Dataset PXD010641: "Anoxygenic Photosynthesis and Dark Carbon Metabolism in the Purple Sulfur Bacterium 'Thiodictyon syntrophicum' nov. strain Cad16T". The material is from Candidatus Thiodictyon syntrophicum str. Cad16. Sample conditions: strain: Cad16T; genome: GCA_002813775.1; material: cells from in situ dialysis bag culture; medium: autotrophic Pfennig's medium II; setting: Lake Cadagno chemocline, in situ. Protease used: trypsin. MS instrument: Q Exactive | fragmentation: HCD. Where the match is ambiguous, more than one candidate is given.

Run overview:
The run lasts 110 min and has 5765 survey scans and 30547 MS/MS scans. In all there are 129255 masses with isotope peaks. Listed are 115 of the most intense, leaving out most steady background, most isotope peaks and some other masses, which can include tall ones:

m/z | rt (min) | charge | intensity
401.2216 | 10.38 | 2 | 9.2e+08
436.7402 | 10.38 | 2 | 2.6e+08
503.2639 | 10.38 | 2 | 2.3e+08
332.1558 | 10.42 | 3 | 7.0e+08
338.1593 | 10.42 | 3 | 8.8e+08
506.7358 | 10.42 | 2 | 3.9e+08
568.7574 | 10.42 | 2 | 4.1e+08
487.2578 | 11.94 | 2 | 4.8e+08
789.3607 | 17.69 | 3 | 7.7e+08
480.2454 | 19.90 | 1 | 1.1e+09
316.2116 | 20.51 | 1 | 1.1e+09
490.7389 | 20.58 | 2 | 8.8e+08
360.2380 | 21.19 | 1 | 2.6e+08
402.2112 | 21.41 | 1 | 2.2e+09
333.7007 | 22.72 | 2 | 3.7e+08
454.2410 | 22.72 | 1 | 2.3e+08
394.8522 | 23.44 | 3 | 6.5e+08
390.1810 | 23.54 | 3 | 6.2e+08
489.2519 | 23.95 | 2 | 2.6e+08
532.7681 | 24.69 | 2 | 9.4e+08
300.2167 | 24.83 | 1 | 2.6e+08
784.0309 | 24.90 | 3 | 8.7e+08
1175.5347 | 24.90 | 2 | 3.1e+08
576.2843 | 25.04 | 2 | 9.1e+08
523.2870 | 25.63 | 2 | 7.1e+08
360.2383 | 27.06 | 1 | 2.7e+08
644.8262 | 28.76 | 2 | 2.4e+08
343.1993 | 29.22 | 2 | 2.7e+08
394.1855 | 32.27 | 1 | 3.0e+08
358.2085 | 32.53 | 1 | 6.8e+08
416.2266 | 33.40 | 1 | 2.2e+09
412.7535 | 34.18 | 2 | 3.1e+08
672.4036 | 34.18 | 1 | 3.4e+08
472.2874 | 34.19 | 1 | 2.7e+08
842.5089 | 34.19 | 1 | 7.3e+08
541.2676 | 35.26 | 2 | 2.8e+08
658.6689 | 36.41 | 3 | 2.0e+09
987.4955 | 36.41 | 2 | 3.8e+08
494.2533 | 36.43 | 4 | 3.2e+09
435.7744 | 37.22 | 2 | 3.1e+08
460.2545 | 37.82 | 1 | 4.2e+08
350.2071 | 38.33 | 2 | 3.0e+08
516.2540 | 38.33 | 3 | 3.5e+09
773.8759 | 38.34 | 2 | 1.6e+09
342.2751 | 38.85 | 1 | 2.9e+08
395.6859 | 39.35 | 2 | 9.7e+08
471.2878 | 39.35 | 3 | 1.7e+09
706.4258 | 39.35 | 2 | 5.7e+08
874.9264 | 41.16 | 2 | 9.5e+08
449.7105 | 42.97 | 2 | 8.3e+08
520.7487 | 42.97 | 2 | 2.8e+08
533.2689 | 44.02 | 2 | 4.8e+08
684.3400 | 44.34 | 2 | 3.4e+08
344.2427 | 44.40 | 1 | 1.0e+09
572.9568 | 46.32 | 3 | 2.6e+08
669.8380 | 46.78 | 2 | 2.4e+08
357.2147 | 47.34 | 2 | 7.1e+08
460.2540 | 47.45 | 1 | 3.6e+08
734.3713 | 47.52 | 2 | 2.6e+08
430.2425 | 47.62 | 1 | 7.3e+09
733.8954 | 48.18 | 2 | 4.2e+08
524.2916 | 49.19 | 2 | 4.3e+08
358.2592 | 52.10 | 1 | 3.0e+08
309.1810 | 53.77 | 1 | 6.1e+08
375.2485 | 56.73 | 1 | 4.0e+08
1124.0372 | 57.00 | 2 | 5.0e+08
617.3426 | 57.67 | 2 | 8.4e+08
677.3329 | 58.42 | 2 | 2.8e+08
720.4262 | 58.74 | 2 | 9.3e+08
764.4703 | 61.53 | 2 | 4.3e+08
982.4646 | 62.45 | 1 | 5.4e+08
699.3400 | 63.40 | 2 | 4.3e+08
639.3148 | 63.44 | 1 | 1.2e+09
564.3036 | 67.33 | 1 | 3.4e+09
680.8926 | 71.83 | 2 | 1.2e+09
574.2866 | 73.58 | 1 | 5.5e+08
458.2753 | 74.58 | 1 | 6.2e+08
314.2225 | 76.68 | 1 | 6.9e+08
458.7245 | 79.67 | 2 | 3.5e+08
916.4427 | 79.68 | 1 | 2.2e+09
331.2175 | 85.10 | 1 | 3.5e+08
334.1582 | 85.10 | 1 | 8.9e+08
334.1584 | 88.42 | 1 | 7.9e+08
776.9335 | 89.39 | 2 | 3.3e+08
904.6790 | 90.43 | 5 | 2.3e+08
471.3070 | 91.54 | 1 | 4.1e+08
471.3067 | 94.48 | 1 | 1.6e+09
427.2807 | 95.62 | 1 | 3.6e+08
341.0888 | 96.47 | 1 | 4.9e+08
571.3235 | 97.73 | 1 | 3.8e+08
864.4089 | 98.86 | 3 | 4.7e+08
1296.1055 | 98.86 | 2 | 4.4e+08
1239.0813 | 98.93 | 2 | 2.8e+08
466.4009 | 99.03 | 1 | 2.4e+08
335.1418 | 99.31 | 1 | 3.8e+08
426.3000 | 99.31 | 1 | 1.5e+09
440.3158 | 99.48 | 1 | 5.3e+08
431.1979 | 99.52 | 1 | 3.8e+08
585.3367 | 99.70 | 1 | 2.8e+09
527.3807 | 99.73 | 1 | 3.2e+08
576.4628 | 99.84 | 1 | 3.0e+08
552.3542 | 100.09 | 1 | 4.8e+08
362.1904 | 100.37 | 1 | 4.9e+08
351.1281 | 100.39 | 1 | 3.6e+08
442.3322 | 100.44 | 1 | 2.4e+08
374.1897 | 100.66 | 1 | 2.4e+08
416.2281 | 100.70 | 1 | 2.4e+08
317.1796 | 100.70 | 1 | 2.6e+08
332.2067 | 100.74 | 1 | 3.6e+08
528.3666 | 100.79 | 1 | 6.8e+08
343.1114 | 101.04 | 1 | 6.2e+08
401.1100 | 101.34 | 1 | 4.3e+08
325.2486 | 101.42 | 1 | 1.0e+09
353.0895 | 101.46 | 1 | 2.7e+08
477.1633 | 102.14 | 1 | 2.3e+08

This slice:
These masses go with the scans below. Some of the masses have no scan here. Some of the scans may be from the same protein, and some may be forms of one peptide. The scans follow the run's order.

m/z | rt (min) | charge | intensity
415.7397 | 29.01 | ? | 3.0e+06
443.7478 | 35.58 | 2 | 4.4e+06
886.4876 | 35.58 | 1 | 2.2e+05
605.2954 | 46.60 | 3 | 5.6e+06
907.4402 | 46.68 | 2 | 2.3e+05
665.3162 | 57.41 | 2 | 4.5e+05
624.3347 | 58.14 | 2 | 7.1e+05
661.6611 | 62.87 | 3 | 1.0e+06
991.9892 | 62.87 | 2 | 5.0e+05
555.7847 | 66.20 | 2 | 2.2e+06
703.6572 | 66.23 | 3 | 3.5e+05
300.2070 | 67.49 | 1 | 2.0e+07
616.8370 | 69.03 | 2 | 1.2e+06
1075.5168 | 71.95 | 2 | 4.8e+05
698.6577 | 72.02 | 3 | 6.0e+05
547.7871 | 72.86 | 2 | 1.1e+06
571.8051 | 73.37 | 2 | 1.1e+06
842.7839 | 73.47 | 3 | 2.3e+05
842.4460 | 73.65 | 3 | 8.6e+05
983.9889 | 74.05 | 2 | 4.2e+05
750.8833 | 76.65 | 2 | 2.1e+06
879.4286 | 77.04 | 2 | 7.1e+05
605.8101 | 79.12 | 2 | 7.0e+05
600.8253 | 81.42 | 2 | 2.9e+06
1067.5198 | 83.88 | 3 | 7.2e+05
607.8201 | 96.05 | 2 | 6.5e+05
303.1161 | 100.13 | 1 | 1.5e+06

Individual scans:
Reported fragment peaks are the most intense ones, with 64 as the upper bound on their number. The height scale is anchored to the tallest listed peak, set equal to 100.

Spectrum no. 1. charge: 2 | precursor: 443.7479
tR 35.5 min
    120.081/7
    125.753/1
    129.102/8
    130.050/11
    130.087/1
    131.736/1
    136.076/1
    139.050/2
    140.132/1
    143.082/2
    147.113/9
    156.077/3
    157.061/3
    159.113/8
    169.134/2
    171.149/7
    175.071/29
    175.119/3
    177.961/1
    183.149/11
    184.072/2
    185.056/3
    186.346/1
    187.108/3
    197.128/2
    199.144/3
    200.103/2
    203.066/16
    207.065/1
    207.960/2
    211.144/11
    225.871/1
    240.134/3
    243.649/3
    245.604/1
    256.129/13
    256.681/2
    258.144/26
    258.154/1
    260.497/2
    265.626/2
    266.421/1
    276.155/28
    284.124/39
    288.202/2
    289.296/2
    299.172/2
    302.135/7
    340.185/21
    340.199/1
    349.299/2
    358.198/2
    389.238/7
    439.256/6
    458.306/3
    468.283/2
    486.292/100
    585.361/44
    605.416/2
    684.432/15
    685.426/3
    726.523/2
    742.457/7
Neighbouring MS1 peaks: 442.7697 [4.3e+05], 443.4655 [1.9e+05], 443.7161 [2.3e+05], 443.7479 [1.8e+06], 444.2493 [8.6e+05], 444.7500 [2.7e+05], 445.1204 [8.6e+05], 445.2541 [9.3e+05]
Annotated peaks:
129.102,y1-H2O
130.087,y1-NH3
147.113,y1
159.113,int. SV-CO
169.134,int. VP-CO
171.149,int. VV-CO
175.071,a2
183.149,int. PI-CO
185.056,b2-H2O
187.108,int. SV
197.128,int. VP
199.144,int. VV
203.066,b2
211.144,int. PI
243.649,y4^2
258.144,y2-H2O
276.155,y2
284.124,b3-H2O
302.135,b3
340.185,int. PIE
389.238,y3
439.256,int. VPIE
468.283,y4-H2O
486.292,y4
585.361,y5
684.432,y6
Peptide candidates: {"DSVVPIEK": "99%"}

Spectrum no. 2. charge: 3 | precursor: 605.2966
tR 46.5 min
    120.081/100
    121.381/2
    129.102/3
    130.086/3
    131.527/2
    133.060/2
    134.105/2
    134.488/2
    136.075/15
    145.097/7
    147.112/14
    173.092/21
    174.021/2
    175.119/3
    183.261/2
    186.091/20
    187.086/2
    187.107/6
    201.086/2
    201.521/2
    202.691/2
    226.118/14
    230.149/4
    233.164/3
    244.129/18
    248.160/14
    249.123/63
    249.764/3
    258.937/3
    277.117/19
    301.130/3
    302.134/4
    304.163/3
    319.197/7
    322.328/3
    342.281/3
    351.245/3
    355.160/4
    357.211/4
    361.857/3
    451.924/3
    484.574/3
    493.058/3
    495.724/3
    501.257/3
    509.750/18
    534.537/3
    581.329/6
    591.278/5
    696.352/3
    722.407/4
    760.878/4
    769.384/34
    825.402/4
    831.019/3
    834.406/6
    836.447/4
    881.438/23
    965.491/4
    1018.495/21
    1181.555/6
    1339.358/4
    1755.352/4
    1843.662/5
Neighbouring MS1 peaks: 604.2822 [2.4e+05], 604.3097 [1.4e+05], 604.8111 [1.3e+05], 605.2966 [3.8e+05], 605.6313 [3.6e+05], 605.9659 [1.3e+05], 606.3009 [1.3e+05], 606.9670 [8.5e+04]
Annotated peaks:
120.081,immonium F
129.102,y1-H2O
130.086,y1-NH3
136.075,immonium Y
147.112,y1
187.107,int. SV
230.149,y2-H2O
248.160,y2
249.123,a2
277.117,b2
301.130,int. YH
319.197,y3
357.211,int. GSVL
509.750,y9^2
581.329,y5
591.278,y10^2
696.352,y6
760.878,y14-NH3^2
769.384,y14^2
881.438,y8
1018.495,y9
1181.555,y10
Peptide candidates: {"FEGSVLYHGQDVYATK": "99%"}
Probably mixed in: TAAENDFVTLK, charge 2, m/z 604.81; its peaks: b2 173.092, b3 244.129, y6 722.407, y7 836.447, y8 965.491

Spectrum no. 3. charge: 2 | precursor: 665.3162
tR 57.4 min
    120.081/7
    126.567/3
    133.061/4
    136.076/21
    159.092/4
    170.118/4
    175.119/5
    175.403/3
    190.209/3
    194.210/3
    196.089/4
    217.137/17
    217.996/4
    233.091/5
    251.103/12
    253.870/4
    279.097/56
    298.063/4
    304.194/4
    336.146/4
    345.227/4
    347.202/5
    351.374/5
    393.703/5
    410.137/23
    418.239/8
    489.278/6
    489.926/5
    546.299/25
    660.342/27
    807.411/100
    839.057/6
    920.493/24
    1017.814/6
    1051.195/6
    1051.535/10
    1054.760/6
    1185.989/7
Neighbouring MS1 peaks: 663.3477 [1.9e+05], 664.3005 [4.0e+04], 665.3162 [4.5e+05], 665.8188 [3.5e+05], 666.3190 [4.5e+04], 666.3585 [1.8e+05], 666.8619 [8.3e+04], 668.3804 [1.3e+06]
Annotated peaks:
120.081,immonium F
136.076,immonium Y
175.119,y1
251.103,a2
279.097,b2
347.202,y3
410.137,b3
418.239,y4
489.278,y5
546.299,y6
660.342,y7
807.411,y8
920.493,y9
1051.535,y10
Peptide candidates: {"YDMIFNGAAATR": "99%"}

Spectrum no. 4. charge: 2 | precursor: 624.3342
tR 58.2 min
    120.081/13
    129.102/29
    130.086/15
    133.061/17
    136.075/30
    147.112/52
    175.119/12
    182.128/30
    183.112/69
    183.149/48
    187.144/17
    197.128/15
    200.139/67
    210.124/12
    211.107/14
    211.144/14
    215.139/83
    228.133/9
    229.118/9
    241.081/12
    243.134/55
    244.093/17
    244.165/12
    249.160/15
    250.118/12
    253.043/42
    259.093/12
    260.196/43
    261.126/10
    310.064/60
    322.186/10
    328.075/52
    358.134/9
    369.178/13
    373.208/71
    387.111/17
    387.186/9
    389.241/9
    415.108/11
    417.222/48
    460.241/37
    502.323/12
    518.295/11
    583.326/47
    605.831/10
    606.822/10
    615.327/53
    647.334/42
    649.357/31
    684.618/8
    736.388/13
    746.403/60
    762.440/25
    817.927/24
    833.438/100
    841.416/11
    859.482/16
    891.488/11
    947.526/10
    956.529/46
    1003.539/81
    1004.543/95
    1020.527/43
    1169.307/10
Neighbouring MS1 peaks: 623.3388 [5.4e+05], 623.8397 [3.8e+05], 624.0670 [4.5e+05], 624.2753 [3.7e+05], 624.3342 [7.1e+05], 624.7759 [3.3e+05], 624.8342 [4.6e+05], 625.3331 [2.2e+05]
Annotated peaks:
129.102,y1-H2O
130.086,y1-NH3
147.112,y1
200.139,a2
210.124,b2-H2O
211.107,b2-NH3
228.133,b2
260.196,y2
373.208,y6-NH3^2
389.241,y3
502.323,y4
615.327,precursor-H2O^2
649.357,y5
762.440,y6
841.416,b7-H2O
891.488,y7
956.529,y8-CH4SO
1020.527,y8
Peptide candidates: {"QVEELM(ox)LELK": "99%"}

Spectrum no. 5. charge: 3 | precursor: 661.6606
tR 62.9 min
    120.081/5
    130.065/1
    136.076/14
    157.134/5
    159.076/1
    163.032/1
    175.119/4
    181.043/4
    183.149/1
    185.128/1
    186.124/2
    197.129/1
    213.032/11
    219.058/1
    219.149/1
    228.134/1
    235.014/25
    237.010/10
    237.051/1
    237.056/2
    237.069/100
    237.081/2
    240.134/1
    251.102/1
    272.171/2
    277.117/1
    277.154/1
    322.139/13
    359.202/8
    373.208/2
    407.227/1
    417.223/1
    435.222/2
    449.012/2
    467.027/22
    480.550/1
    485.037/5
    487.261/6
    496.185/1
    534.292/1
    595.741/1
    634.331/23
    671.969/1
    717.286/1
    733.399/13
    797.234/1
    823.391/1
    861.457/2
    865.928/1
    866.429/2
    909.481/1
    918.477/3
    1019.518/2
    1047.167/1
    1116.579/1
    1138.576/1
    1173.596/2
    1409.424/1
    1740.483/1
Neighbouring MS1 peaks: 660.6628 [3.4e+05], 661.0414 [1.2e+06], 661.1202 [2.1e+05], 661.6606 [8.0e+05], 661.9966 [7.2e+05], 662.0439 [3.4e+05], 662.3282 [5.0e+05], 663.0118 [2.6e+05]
Annotated peaks:
120.081,immonium F
136.076,immonium Y
159.076,b2
175.119,y1
272.171,y2
322.139,b3
359.202,y3
407.227,a4
435.222,b4
487.261,y4
534.292,b5
634.331,y5
733.399,y6
861.457,y7
918.477,y8
1019.518,y9
1116.579,y10
1173.596,y11
Peptide candidates: {"TGYLVEM(ox)GPTGQVFQSPR": "99%"}

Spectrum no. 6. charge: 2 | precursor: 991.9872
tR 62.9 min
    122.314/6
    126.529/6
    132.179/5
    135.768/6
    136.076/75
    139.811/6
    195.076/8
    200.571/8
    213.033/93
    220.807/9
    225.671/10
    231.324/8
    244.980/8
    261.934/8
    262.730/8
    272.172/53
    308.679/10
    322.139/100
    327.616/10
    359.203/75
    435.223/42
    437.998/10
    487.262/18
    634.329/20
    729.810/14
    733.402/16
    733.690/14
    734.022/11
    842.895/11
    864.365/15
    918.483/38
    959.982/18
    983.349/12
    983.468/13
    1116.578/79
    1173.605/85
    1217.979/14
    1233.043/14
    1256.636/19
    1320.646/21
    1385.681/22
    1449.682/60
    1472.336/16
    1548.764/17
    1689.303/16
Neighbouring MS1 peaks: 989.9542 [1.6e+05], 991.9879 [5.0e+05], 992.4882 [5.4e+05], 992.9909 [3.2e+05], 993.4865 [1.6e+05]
The same neutral mass as scan 5, at another charge and at about the same time. The peaks in common include that scan's y2, y3, y4, y5, y6, y8, y10 and y11.
Annotated peaks:
136.076,immonium Y
272.172,y2
322.139,b3
359.203,y3
435.223,b4
487.262,y4
634.329,y5
733.402,y6
918.483,y8
959.982,precursor-CH4SO^2
983.468,precursor-NH3^2
1116.578,y10
1173.605,y11
1256.636,y12-CH4SO
1320.646,y12
1385.681,y13-CH4SO
1449.682,y13
1548.764,y14
Peptide candidates: {"TGYLVEM(ox)GPTGQVFQSPR": "99%"}

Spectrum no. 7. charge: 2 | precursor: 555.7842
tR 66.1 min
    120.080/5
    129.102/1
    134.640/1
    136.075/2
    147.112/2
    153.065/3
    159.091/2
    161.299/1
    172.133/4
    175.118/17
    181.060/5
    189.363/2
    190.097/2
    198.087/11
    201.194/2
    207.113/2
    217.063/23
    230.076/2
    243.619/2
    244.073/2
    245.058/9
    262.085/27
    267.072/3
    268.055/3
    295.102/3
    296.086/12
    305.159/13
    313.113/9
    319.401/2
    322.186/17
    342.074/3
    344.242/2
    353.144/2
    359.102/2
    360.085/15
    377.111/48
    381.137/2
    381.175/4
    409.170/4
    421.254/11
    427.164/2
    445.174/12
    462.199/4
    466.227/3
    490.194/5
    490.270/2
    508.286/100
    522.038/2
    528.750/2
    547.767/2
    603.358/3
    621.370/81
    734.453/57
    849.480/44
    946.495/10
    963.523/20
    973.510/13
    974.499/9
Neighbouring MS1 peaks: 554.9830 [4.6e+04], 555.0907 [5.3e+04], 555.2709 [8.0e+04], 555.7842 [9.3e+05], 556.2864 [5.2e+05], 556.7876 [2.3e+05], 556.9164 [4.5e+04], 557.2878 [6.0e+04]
Annotated peaks:
120.080,immonium F
175.118,y1
198.087,b2-CH4SO
230.076,int. ND
244.073,b2-H2O
245.058,b2-NH3
262.085,b2
305.159,y2-NH3
313.113,b3-CH4SO
322.186,y2
359.102,b3-H2O
360.085,b3-NH3
377.111,b3
421.254,y3
462.199,a4
490.194,b4
508.286,y4
603.358,y5-H2O
621.370,y5
734.453,y6
849.480,y7
946.495,y8-NH3
963.523,y8
Peptide candidates: {"M(ox)NDLISVFR": "99%"}

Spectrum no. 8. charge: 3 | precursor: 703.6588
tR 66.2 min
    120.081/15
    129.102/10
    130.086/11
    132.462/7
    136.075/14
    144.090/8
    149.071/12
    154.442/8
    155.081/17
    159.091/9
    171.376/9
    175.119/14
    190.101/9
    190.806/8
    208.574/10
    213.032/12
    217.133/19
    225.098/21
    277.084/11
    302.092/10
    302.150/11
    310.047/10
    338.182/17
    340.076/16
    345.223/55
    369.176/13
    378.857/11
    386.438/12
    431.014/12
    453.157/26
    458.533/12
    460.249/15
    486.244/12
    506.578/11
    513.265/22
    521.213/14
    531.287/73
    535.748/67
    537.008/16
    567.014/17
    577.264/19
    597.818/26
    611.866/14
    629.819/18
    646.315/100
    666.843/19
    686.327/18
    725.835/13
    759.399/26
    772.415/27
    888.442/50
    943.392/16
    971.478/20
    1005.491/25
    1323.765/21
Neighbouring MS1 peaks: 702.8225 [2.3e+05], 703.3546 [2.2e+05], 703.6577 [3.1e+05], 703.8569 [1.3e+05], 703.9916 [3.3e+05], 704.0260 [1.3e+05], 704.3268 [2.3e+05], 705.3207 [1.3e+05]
Annotated peaks:
136.075,immonium Y
175.119,y1
225.098,b2
338.182,b3
345.223,y3
460.249,y4
531.287,y5
646.315,y6
759.399,y7
888.442,y8
943.392,b9-H2O
971.478,y9-CH4SO
Peptide candidates: {"SHLGNYSDSLM(ox)ELDADIGR": "99%"}

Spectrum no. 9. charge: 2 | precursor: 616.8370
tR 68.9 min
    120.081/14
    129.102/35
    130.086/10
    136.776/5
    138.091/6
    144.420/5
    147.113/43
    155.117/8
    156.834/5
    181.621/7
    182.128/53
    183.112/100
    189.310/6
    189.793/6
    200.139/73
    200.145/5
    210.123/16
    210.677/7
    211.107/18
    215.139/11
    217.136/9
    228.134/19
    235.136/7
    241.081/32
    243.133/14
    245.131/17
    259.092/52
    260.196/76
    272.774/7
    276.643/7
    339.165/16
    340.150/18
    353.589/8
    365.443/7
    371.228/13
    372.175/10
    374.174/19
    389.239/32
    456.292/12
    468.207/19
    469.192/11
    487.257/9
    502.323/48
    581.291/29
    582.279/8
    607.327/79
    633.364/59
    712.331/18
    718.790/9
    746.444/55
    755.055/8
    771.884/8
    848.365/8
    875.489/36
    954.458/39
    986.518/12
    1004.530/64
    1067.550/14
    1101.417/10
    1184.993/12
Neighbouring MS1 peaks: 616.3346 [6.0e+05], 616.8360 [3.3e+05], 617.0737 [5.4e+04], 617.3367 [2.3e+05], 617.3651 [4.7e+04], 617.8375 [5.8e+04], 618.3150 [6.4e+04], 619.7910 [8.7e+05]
Annotated peaks:
129.102,y1-H2O
130.086,y1-NH3
147.113,y1
200.139,a2
210.123,b2-H2O
211.107,b2-NH3
215.139,int. EL-CO
217.136,int. LM-CO
228.134,b2
241.081,int. EE-H2O
243.133,int. EL
245.131,int. LM
259.092,int. EE
260.196,y2
339.165,b3-H2O
340.150,b3-NH3
371.228,y3-H2O
372.175,int. EEL
374.174,int. ELM
389.239,y3
468.207,b4-H2O
469.192,b4-NH3
487.257,int. ELML
502.323,y4
581.291,b5-H2O
582.279,b5-NH3
607.327,precursor-H2O^2
633.364,y5
712.331,b6-H2O
746.444,y6
875.489,y7
954.458,b8-H2O
986.518,y8-H2O
1004.530,y8
1067.550,b9-H2O
Peptide candidates: {"QVEELMLELK isolated at M+1": "99%"}

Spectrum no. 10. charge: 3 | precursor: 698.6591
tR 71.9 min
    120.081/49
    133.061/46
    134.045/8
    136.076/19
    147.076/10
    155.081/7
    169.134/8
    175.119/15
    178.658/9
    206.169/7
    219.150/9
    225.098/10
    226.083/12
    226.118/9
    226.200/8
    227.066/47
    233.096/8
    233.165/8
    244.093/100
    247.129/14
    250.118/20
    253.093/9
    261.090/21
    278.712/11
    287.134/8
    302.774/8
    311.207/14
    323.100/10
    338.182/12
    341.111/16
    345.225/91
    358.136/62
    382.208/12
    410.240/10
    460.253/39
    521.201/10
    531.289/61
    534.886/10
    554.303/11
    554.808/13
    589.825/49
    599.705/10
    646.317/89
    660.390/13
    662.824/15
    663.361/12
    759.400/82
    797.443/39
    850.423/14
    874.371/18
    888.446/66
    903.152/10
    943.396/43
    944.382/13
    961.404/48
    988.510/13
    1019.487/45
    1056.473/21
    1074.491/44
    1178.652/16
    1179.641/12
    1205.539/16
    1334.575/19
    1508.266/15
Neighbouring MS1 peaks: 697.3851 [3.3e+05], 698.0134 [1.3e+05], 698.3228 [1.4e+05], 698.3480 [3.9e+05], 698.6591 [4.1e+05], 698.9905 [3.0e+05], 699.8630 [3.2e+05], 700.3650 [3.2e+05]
Annotated peaks:
136.076,immonium Y
175.119,y1
225.098,b2
233.096,int. ME-CO
261.090,int. ME
338.182,b3
345.225,y3
460.253,y4
531.289,y5
646.317,y6
759.400,y7
874.371,b8
888.446,y8
943.396,b9-H2O
944.382,b9-NH3
961.404,b9
1019.487,y9
1056.473,b10-H2O
1074.491,b10
1205.539,b11
1334.575,b12
Peptide candidates: {"SHLGNYSDSLMELDADIGR isolated at M+1": "99%"}

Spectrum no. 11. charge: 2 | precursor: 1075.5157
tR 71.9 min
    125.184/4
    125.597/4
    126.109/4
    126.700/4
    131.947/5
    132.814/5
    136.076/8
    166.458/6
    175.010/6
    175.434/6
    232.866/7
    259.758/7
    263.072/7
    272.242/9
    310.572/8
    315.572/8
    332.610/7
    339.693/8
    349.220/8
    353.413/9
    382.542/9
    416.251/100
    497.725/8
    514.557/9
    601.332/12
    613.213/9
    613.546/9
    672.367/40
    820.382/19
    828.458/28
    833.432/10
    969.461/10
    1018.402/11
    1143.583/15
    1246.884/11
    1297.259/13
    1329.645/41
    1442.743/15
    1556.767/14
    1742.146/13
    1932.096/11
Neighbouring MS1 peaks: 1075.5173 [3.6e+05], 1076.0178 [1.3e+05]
Annotated peaks:
136.076,immonium Y
416.251,y4
601.332,y6
672.367,y7
820.382,b8
828.458,y9
1143.583,y11
1329.645,y13
1442.743,y14
1556.767,y15
Peptide candidates: {"AYDGSVNLGEWEGVAGQPATK isolated at M+1": "90%"}

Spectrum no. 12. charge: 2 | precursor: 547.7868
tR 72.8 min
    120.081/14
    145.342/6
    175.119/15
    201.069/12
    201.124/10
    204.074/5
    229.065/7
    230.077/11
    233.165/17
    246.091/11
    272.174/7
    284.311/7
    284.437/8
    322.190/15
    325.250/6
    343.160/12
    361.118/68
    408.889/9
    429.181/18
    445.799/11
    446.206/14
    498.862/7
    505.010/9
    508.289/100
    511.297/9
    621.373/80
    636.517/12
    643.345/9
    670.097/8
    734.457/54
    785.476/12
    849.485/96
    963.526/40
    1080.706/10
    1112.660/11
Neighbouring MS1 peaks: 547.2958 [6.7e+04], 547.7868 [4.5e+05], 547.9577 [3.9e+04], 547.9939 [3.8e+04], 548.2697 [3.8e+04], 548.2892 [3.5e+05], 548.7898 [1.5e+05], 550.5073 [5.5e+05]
Compared with scan 7, this peptide measures about 15.99 Da lighter. Shared peaks include scan 7's y1, y2, y4, y5, y6, y7 and y8. Moved by the same mass: scan 7's b2 to 246.091, b3 to 361.118.
Annotated peaks:
120.081,immonium F
175.119,y1
201.124,int. IS
229.065,b2-NH3
230.077,int. ND
246.091,b2
322.190,y2
343.160,int. NDL
361.118,b3
508.289,y4
621.373,y5
734.457,y6
849.485,y7
963.526,y8
Peptide candidates: {"MNDLISVFR": "99%"}

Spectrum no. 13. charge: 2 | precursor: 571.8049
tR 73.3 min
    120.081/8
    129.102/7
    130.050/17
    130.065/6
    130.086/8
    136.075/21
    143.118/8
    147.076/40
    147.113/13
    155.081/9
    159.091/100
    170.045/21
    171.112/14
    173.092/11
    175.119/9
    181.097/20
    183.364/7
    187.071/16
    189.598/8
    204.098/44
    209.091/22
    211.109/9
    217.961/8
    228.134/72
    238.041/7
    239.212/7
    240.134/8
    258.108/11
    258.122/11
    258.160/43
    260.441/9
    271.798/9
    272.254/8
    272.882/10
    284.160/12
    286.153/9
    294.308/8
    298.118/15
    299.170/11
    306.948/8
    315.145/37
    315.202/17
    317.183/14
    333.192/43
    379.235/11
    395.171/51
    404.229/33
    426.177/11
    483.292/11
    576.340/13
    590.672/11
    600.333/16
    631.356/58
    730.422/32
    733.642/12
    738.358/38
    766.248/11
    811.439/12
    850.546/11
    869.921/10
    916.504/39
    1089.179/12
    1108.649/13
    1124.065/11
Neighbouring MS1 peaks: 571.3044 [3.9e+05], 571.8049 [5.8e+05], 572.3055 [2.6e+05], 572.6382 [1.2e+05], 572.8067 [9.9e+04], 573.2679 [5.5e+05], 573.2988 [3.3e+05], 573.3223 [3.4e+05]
Annotated peaks:
129.102,y1-H2O
130.086,y1-NH3
147.113,y1
159.091,immonium W
209.091,b2-H2O
299.170,int. NIA
333.192,y2
395.171,b3-H2O
404.229,y3
631.356,y5
730.422,y6
916.504,y7
Peptide candidates: {"EPWVNIAWK": "99%"}

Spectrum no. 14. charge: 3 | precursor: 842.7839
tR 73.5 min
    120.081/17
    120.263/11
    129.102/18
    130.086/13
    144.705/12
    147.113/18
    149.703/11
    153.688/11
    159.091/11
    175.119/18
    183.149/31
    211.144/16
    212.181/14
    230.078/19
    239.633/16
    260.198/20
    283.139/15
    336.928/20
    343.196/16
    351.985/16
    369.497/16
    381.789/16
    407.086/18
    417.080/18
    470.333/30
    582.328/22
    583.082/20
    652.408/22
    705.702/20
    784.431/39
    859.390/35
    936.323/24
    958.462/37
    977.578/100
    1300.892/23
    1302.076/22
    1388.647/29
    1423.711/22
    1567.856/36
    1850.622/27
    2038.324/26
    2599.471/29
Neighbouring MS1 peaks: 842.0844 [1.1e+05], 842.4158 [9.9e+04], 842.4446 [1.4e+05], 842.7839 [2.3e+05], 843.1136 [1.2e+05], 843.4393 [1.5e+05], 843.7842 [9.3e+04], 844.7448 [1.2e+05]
Annotated peaks:
120.081,immonium F
129.102,y1-H2O
130.086,y1-NH3
147.113,y1
260.198,y2
283.139,int. NPA
470.333,y4
784.431,y14^2
859.390,b9
958.462,b10
977.578,y9
1567.856,y14
Peptide candidates: {"FPGGASNDIVPDLQHPQNPAPLLK isolated at M+1": "90%"}

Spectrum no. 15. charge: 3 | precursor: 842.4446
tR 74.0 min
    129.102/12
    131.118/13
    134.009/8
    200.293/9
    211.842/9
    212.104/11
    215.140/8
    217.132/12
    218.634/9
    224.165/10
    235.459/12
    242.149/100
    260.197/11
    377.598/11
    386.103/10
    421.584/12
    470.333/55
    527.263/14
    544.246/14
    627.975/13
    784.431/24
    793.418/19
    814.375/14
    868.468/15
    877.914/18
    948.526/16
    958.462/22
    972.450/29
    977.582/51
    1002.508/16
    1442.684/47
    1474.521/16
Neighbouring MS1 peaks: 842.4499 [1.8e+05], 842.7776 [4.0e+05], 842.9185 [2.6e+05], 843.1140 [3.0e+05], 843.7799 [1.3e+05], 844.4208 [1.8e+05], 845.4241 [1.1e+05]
Annotated peaks:
129.102,y1-H2O
212.104,int. PGG
217.132,a2
260.197,y2
470.333,y4
784.431,y14^2
793.418,y23^3
958.462,b10
977.582,y9
Peptide candidates: {"FPGGASNDIVPDLQHPQNPAPLLK": "60%"}

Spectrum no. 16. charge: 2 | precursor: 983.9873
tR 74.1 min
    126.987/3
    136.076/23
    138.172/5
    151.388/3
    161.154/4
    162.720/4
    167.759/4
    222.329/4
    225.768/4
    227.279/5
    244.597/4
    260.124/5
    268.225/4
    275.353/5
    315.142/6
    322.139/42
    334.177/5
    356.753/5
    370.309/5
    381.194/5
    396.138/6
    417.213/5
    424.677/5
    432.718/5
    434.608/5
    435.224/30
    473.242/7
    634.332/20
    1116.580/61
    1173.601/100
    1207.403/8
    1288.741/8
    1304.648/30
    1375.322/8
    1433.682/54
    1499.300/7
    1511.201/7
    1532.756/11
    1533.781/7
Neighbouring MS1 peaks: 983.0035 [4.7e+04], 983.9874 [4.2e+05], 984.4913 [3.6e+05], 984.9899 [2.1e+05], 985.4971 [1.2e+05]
Compared with scan 6, this peptide measures about 16.00 Da lighter. The peaks in common include that scan's b3, b4, y5, y10 and y11. Shifted by that mass: that scan's y12 to 1304.648, y13 to 1433.682, y14 to 1532.756.
Annotated peaks:
136.076,immonium Y
322.139,b3
334.177,int. GYL
417.213,b4-H2O
435.224,b4
473.242,int. LVEM
634.332,y5
1116.580,y10
1173.601,y11
1304.648,y12
1433.682,y13
1532.756,y14
Peptide candidates: {"TGYLVEMGPTGQVFQSPR": "90%"}

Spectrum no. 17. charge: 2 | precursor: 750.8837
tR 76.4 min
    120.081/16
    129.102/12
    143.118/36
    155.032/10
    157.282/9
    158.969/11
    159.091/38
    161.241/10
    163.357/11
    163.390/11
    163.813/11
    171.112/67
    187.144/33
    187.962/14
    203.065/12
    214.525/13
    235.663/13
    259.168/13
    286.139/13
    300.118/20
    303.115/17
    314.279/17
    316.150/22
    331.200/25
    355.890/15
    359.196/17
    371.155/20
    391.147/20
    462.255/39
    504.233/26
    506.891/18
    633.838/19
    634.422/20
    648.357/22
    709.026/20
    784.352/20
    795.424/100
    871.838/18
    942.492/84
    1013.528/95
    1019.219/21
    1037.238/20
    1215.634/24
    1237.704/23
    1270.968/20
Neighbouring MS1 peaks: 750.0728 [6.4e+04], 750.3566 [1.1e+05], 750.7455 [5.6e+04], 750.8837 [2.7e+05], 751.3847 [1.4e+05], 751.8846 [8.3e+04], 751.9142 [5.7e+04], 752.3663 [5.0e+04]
Annotated peaks:
120.081,immonium F
129.102,y1-H2O
143.118,a2
171.112,b2
286.139,b3
316.150,int. DIS
462.255,y4
648.357,y6
795.424,y7
942.492,y8
1013.528,y9
1215.634,y11
Peptide candidates: {"VADTTAFFSVDISK": "99%"}

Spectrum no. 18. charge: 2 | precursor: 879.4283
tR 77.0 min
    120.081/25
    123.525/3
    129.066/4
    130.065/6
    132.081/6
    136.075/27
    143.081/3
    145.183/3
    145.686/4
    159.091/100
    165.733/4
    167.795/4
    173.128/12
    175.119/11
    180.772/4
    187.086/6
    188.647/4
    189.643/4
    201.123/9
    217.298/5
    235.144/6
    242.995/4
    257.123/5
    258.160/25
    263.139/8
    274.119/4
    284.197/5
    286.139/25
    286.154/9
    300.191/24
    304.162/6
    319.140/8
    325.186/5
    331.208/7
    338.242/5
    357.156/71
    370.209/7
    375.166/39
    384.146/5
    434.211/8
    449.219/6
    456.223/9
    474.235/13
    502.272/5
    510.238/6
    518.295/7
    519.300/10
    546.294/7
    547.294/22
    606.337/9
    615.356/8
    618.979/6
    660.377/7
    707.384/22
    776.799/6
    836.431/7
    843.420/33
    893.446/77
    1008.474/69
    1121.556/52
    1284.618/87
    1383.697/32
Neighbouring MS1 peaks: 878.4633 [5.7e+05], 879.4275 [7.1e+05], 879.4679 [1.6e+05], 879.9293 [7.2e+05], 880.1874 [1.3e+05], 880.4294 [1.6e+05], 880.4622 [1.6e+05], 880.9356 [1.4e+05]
Annotated peaks:
120.081,immonium F
136.075,immonium Y
159.091,immonium W
175.119,y1
235.144,int. VY-CO
258.160,int. WV-CO
263.139,int. VY
274.119,int. SW
286.139,int. IDG
286.154,int. WV
331.208,y3
357.156,b3-H2O
375.166,b3
449.219,int. WVY
456.223,b4-H2O
474.235,b4
606.337,y5
707.384,y6
836.431,y7
893.446,y8
1008.474,y9
1121.556,y10
1284.618,y11
1383.697,y12
Peptide candidates: {"TSWVYIDGETFQGVR": "99%"}

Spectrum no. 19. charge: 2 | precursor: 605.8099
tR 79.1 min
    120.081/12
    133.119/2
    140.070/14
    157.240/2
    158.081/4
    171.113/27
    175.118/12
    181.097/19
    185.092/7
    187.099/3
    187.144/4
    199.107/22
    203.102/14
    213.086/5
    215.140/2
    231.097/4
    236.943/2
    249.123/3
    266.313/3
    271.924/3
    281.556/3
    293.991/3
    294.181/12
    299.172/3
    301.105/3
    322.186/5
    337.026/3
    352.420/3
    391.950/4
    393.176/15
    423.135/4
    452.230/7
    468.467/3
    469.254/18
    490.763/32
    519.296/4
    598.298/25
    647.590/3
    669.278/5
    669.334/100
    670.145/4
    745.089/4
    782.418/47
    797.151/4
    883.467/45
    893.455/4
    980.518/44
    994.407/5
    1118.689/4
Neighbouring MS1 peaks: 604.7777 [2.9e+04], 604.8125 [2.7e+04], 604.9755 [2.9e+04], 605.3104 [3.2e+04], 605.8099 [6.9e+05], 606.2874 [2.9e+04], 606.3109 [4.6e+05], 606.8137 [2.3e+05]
Annotated peaks:
120.081,immonium F
171.113,int. TP-CO
175.118,y1
181.097,int. TP-H2O
187.144,int. TI-CO
199.107,int. TP
203.102,a2
213.086,b2-H2O
215.140,int. TI
231.097,b2
322.186,y2
452.230,y3-NH3
469.254,y3
490.763,y8^2
598.298,y4
669.334,y5
782.418,y6
883.467,y7
980.518,y8
Peptide candidates: {"ETPTIAEFFR": "99%"}

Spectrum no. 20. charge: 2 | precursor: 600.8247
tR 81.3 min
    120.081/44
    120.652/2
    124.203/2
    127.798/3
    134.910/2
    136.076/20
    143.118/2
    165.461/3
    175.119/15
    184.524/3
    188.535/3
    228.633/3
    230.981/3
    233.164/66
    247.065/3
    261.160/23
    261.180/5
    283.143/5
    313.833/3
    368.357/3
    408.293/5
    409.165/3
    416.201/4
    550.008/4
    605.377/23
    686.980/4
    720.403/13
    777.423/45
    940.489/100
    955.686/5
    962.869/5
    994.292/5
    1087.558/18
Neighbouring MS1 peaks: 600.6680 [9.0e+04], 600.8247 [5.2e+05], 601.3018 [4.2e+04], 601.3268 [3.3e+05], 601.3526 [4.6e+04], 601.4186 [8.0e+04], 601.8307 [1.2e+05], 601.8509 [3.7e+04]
Annotated peaks:
120.081,immonium F
136.076,immonium Y
175.119,y1
233.164,a2
261.160,b2
605.377,y5
720.403,y6
777.423,y7
940.489,y8
1087.558,y9
Peptide candidates: {"IFYGDFLAVR": "99%"}

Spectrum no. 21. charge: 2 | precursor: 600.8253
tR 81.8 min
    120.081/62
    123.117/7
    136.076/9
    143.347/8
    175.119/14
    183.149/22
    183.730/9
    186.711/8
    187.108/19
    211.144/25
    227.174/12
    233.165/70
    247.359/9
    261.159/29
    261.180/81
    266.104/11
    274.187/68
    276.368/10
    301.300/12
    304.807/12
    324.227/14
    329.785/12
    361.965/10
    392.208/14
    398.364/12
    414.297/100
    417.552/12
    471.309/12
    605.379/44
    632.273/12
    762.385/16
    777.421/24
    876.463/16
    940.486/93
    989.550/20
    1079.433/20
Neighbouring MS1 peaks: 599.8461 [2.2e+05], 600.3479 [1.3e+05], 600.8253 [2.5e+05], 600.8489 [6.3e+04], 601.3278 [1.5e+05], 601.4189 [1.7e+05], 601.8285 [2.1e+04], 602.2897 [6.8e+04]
Same precursor as scan 20. The peaks in common include scan 20's b2, y1, y5, y7 and y8.
Annotated peaks:
120.081,immonium F
136.076,immonium Y
175.119,y1
233.165,a2
261.159,b2
274.187,y2
605.379,y5
777.421,y7
940.486,y8
Peptide candidates: {"IFYGDFLAVR": "99%"}

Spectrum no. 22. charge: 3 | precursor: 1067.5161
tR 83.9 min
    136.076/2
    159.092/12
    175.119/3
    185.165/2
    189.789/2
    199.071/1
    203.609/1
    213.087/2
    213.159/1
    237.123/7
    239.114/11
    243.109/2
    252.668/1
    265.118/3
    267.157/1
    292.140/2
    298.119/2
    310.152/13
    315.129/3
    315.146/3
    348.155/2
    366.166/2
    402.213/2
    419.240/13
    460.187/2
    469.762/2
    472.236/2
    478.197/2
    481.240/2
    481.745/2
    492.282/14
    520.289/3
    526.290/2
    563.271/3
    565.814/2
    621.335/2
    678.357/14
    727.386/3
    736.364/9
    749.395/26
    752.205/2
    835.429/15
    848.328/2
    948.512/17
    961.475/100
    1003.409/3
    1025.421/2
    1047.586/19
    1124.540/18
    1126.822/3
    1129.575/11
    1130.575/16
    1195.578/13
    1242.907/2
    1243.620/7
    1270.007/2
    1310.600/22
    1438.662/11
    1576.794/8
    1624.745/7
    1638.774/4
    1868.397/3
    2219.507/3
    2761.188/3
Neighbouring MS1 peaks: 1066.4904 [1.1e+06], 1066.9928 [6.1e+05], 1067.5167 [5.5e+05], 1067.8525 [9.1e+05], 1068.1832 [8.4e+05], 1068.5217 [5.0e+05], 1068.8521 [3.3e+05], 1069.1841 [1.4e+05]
Annotated peaks:
136.076,immonium Y
159.092,immonium W
175.119,y1
185.165,int. IV-CO
213.087,int. PD
213.159,int. IV
239.114,b2
243.109,int. NGA
292.140,b3-H2O
310.152,b3
315.129,int. QDA
315.146,int. WQ
402.213,y3-NH3
419.240,y3
472.236,y9-H2O^2
478.197,int. QDAY
481.240,y9^2
481.745,y9^2 13C
520.289,y4
526.290,int. PDTIV
565.814,b11-H2O^2
621.335,y5
678.357,y6
736.364,b7
749.395,y7
835.429,b8
948.512,b9
961.475,y9
1047.586,b10
1124.540,y10
1195.578,y11
1310.600,y12
1438.662,y13
1576.794,b16
1624.745,y14
Peptide candidates: {"THAPDTIVIVTADNGAWQDAYPDAGTTPFR": "99%"}

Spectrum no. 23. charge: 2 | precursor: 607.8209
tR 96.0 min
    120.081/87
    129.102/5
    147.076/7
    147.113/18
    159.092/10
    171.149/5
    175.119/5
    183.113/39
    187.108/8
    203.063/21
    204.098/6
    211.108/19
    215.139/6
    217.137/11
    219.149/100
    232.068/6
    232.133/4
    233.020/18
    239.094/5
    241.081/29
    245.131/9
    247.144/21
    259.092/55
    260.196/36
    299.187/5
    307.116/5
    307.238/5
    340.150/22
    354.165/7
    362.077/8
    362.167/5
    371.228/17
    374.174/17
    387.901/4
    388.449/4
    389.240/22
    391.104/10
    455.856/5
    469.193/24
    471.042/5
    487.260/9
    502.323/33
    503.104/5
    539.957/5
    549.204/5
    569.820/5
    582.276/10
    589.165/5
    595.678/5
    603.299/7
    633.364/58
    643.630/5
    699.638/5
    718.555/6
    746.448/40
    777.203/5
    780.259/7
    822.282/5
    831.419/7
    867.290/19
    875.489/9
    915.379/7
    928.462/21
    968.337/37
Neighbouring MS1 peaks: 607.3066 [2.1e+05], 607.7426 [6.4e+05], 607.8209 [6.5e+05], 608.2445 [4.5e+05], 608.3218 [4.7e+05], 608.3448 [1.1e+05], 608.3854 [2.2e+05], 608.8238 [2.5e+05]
Compared with scan 4, the neutral mass is about 33.03 Da lighter. The peaks in common include that scan's y1, y2, y3 and y4.
Annotated peaks:
129.102,y1-H2O
147.113,y1
183.113,a2
211.108,b2
260.196,y2
340.150,b3
371.228,y3-H2O
374.174,int. ELM
389.240,y3
469.193,b4
487.260,int. ELML
502.323,y4
582.276,b5
633.364,y5
746.448,y6
875.489,y7
Peptide candidates: {"(pyro)-QVEELMLELK": "99%"}

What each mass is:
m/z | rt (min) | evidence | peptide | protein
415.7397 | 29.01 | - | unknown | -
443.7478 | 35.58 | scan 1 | DSVVPIEK | Phosphate ABC transporter ATP-binding protein (A0A2K8UIF4)
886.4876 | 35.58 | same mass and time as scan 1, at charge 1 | DSVVPIEK | Phosphate ABC transporter ATP-binding protein (A0A2K8UIF4)
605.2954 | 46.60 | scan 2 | FEGSVLYHGQDVYATK | Phosphate ABC transporter ATP-binding protein (A0A2K8UIF4)
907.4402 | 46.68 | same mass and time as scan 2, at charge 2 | FEGSVLYHGQDVYATK | Phosphate ABC transporter ATP-binding protein (A0A2K8UIF4)
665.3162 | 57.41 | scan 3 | YDMIFNGAAATR | Sulfatase N-terminal domain-containing protein (A0A2K8UC79)
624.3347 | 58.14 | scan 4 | QVEELM(ox)LELK | Phosphate ABC transporter ATP-binding protein (A0A2K8UIF4)
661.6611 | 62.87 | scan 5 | TGYLVEM(ox)GPTGQVFQSPR | Phosphate ABC transporter ATP-binding protein (A0A2K8UIF4)
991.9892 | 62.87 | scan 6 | TGYLVEM(ox)GPTGQVFQSPR | Phosphate ABC transporter ATP-binding protein (A0A2K8UIF4)
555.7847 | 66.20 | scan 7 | M(ox)NDLISVFR | Phosphate ABC transporter ATP-binding protein (A0A2K8UIF4)
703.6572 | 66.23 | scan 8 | SHLGNYSDSLM(ox)ELDADIGR | Sulfatase N-terminal domain-containing protein (A0A2K8UC79)
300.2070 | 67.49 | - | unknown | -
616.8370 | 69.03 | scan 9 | QVEELMLELK isolated at M+1 | Phosphate ABC transporter ATP-binding protein (A0A2K8UIF4)
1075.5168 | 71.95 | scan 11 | AYDGSVNLGEWEGVAGQPATK isolated at M+1 | Sulfatase N-terminal domain-containing protein (A0A2K8UC79)
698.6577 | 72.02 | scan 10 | SHLGNYSDSLMELDADIGR isolated at M+1 | Sulfatase N-terminal domain-containing protein (A0A2K8UC79)
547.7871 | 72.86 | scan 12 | MNDLISVFR | Phosphate ABC transporter ATP-binding protein (A0A2K8UIF4)
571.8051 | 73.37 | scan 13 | EPWVNIAWK | Sulfatase N-terminal domain-containing protein (A0A2K8UC79)
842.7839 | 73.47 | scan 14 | FPGGASNDIVPDLQHPQNPAPLLK isolated at M+1 | Sulfatase N-terminal domain-containing protein (A0A2K8UC79)
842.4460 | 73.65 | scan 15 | FPGGASNDIVPDLQHPQNPAPLLK (uncertain) | Sulfatase N-terminal domain-containing protein (A0A2K8UC79), if the peptide is right
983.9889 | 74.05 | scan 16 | TGYLVEMGPTGQVFQSPR | Phosphate ABC transporter ATP-binding protein (A0A2K8UIF4)
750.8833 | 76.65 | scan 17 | VADTTAFFSVDISK | Phosphate ABC transporter ATP-binding protein (A0A2K8UIF4)
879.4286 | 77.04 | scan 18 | TSWVYIDGETFQGVR | Sulfatase N-terminal domain-containing protein (A0A2K8UC79)
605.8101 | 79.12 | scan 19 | ETPTIAEFFR | Sulfatase N-terminal domain-containing protein (A0A2K8UC79)
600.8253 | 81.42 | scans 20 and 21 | IFYGDFLAVR | Phosphate ABC transporter ATP-binding protein (A0A2K8UIF4)
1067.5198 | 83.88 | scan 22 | THAPDTIVIVTADNGAWQDAYPDAGTTPFR | Sulfatase N-terminal domain-containing protein (A0A2K8UC79)
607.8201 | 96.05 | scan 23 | (pyro)-QVEELMLELK | Phosphate ABC transporter ATP-binding protein (A0A2K8UIF4)
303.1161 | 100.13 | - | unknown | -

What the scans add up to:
- Scans 1, 2, 4, 5, 6, 7, 9, 12, 16, 17, 20, 21 and 23: 7 peptides of Phosphate ABC transporter ATP-binding protein (THSYN_30845, A0A2K8UIF4, Candidatus Thiodictyon). These scans cover residues 29-46, 70-94, 200-209, 227-240 and 244-261 of its 274 residues.
- Scans 3, 8, 10, 11, 13, 14, 18, 19 and 22: 8 peptides of Sulfatase N-terminal domain-containing protein (THSYN_18015, A0A2K8UC79, Candidatus Thiodictyon). These scans cover residues 112-121, 185-205, 262-280, 287-316, 400-414, 423-431, 464-475 and 516-539 of its 552 residues. Scan 15 may belong here too.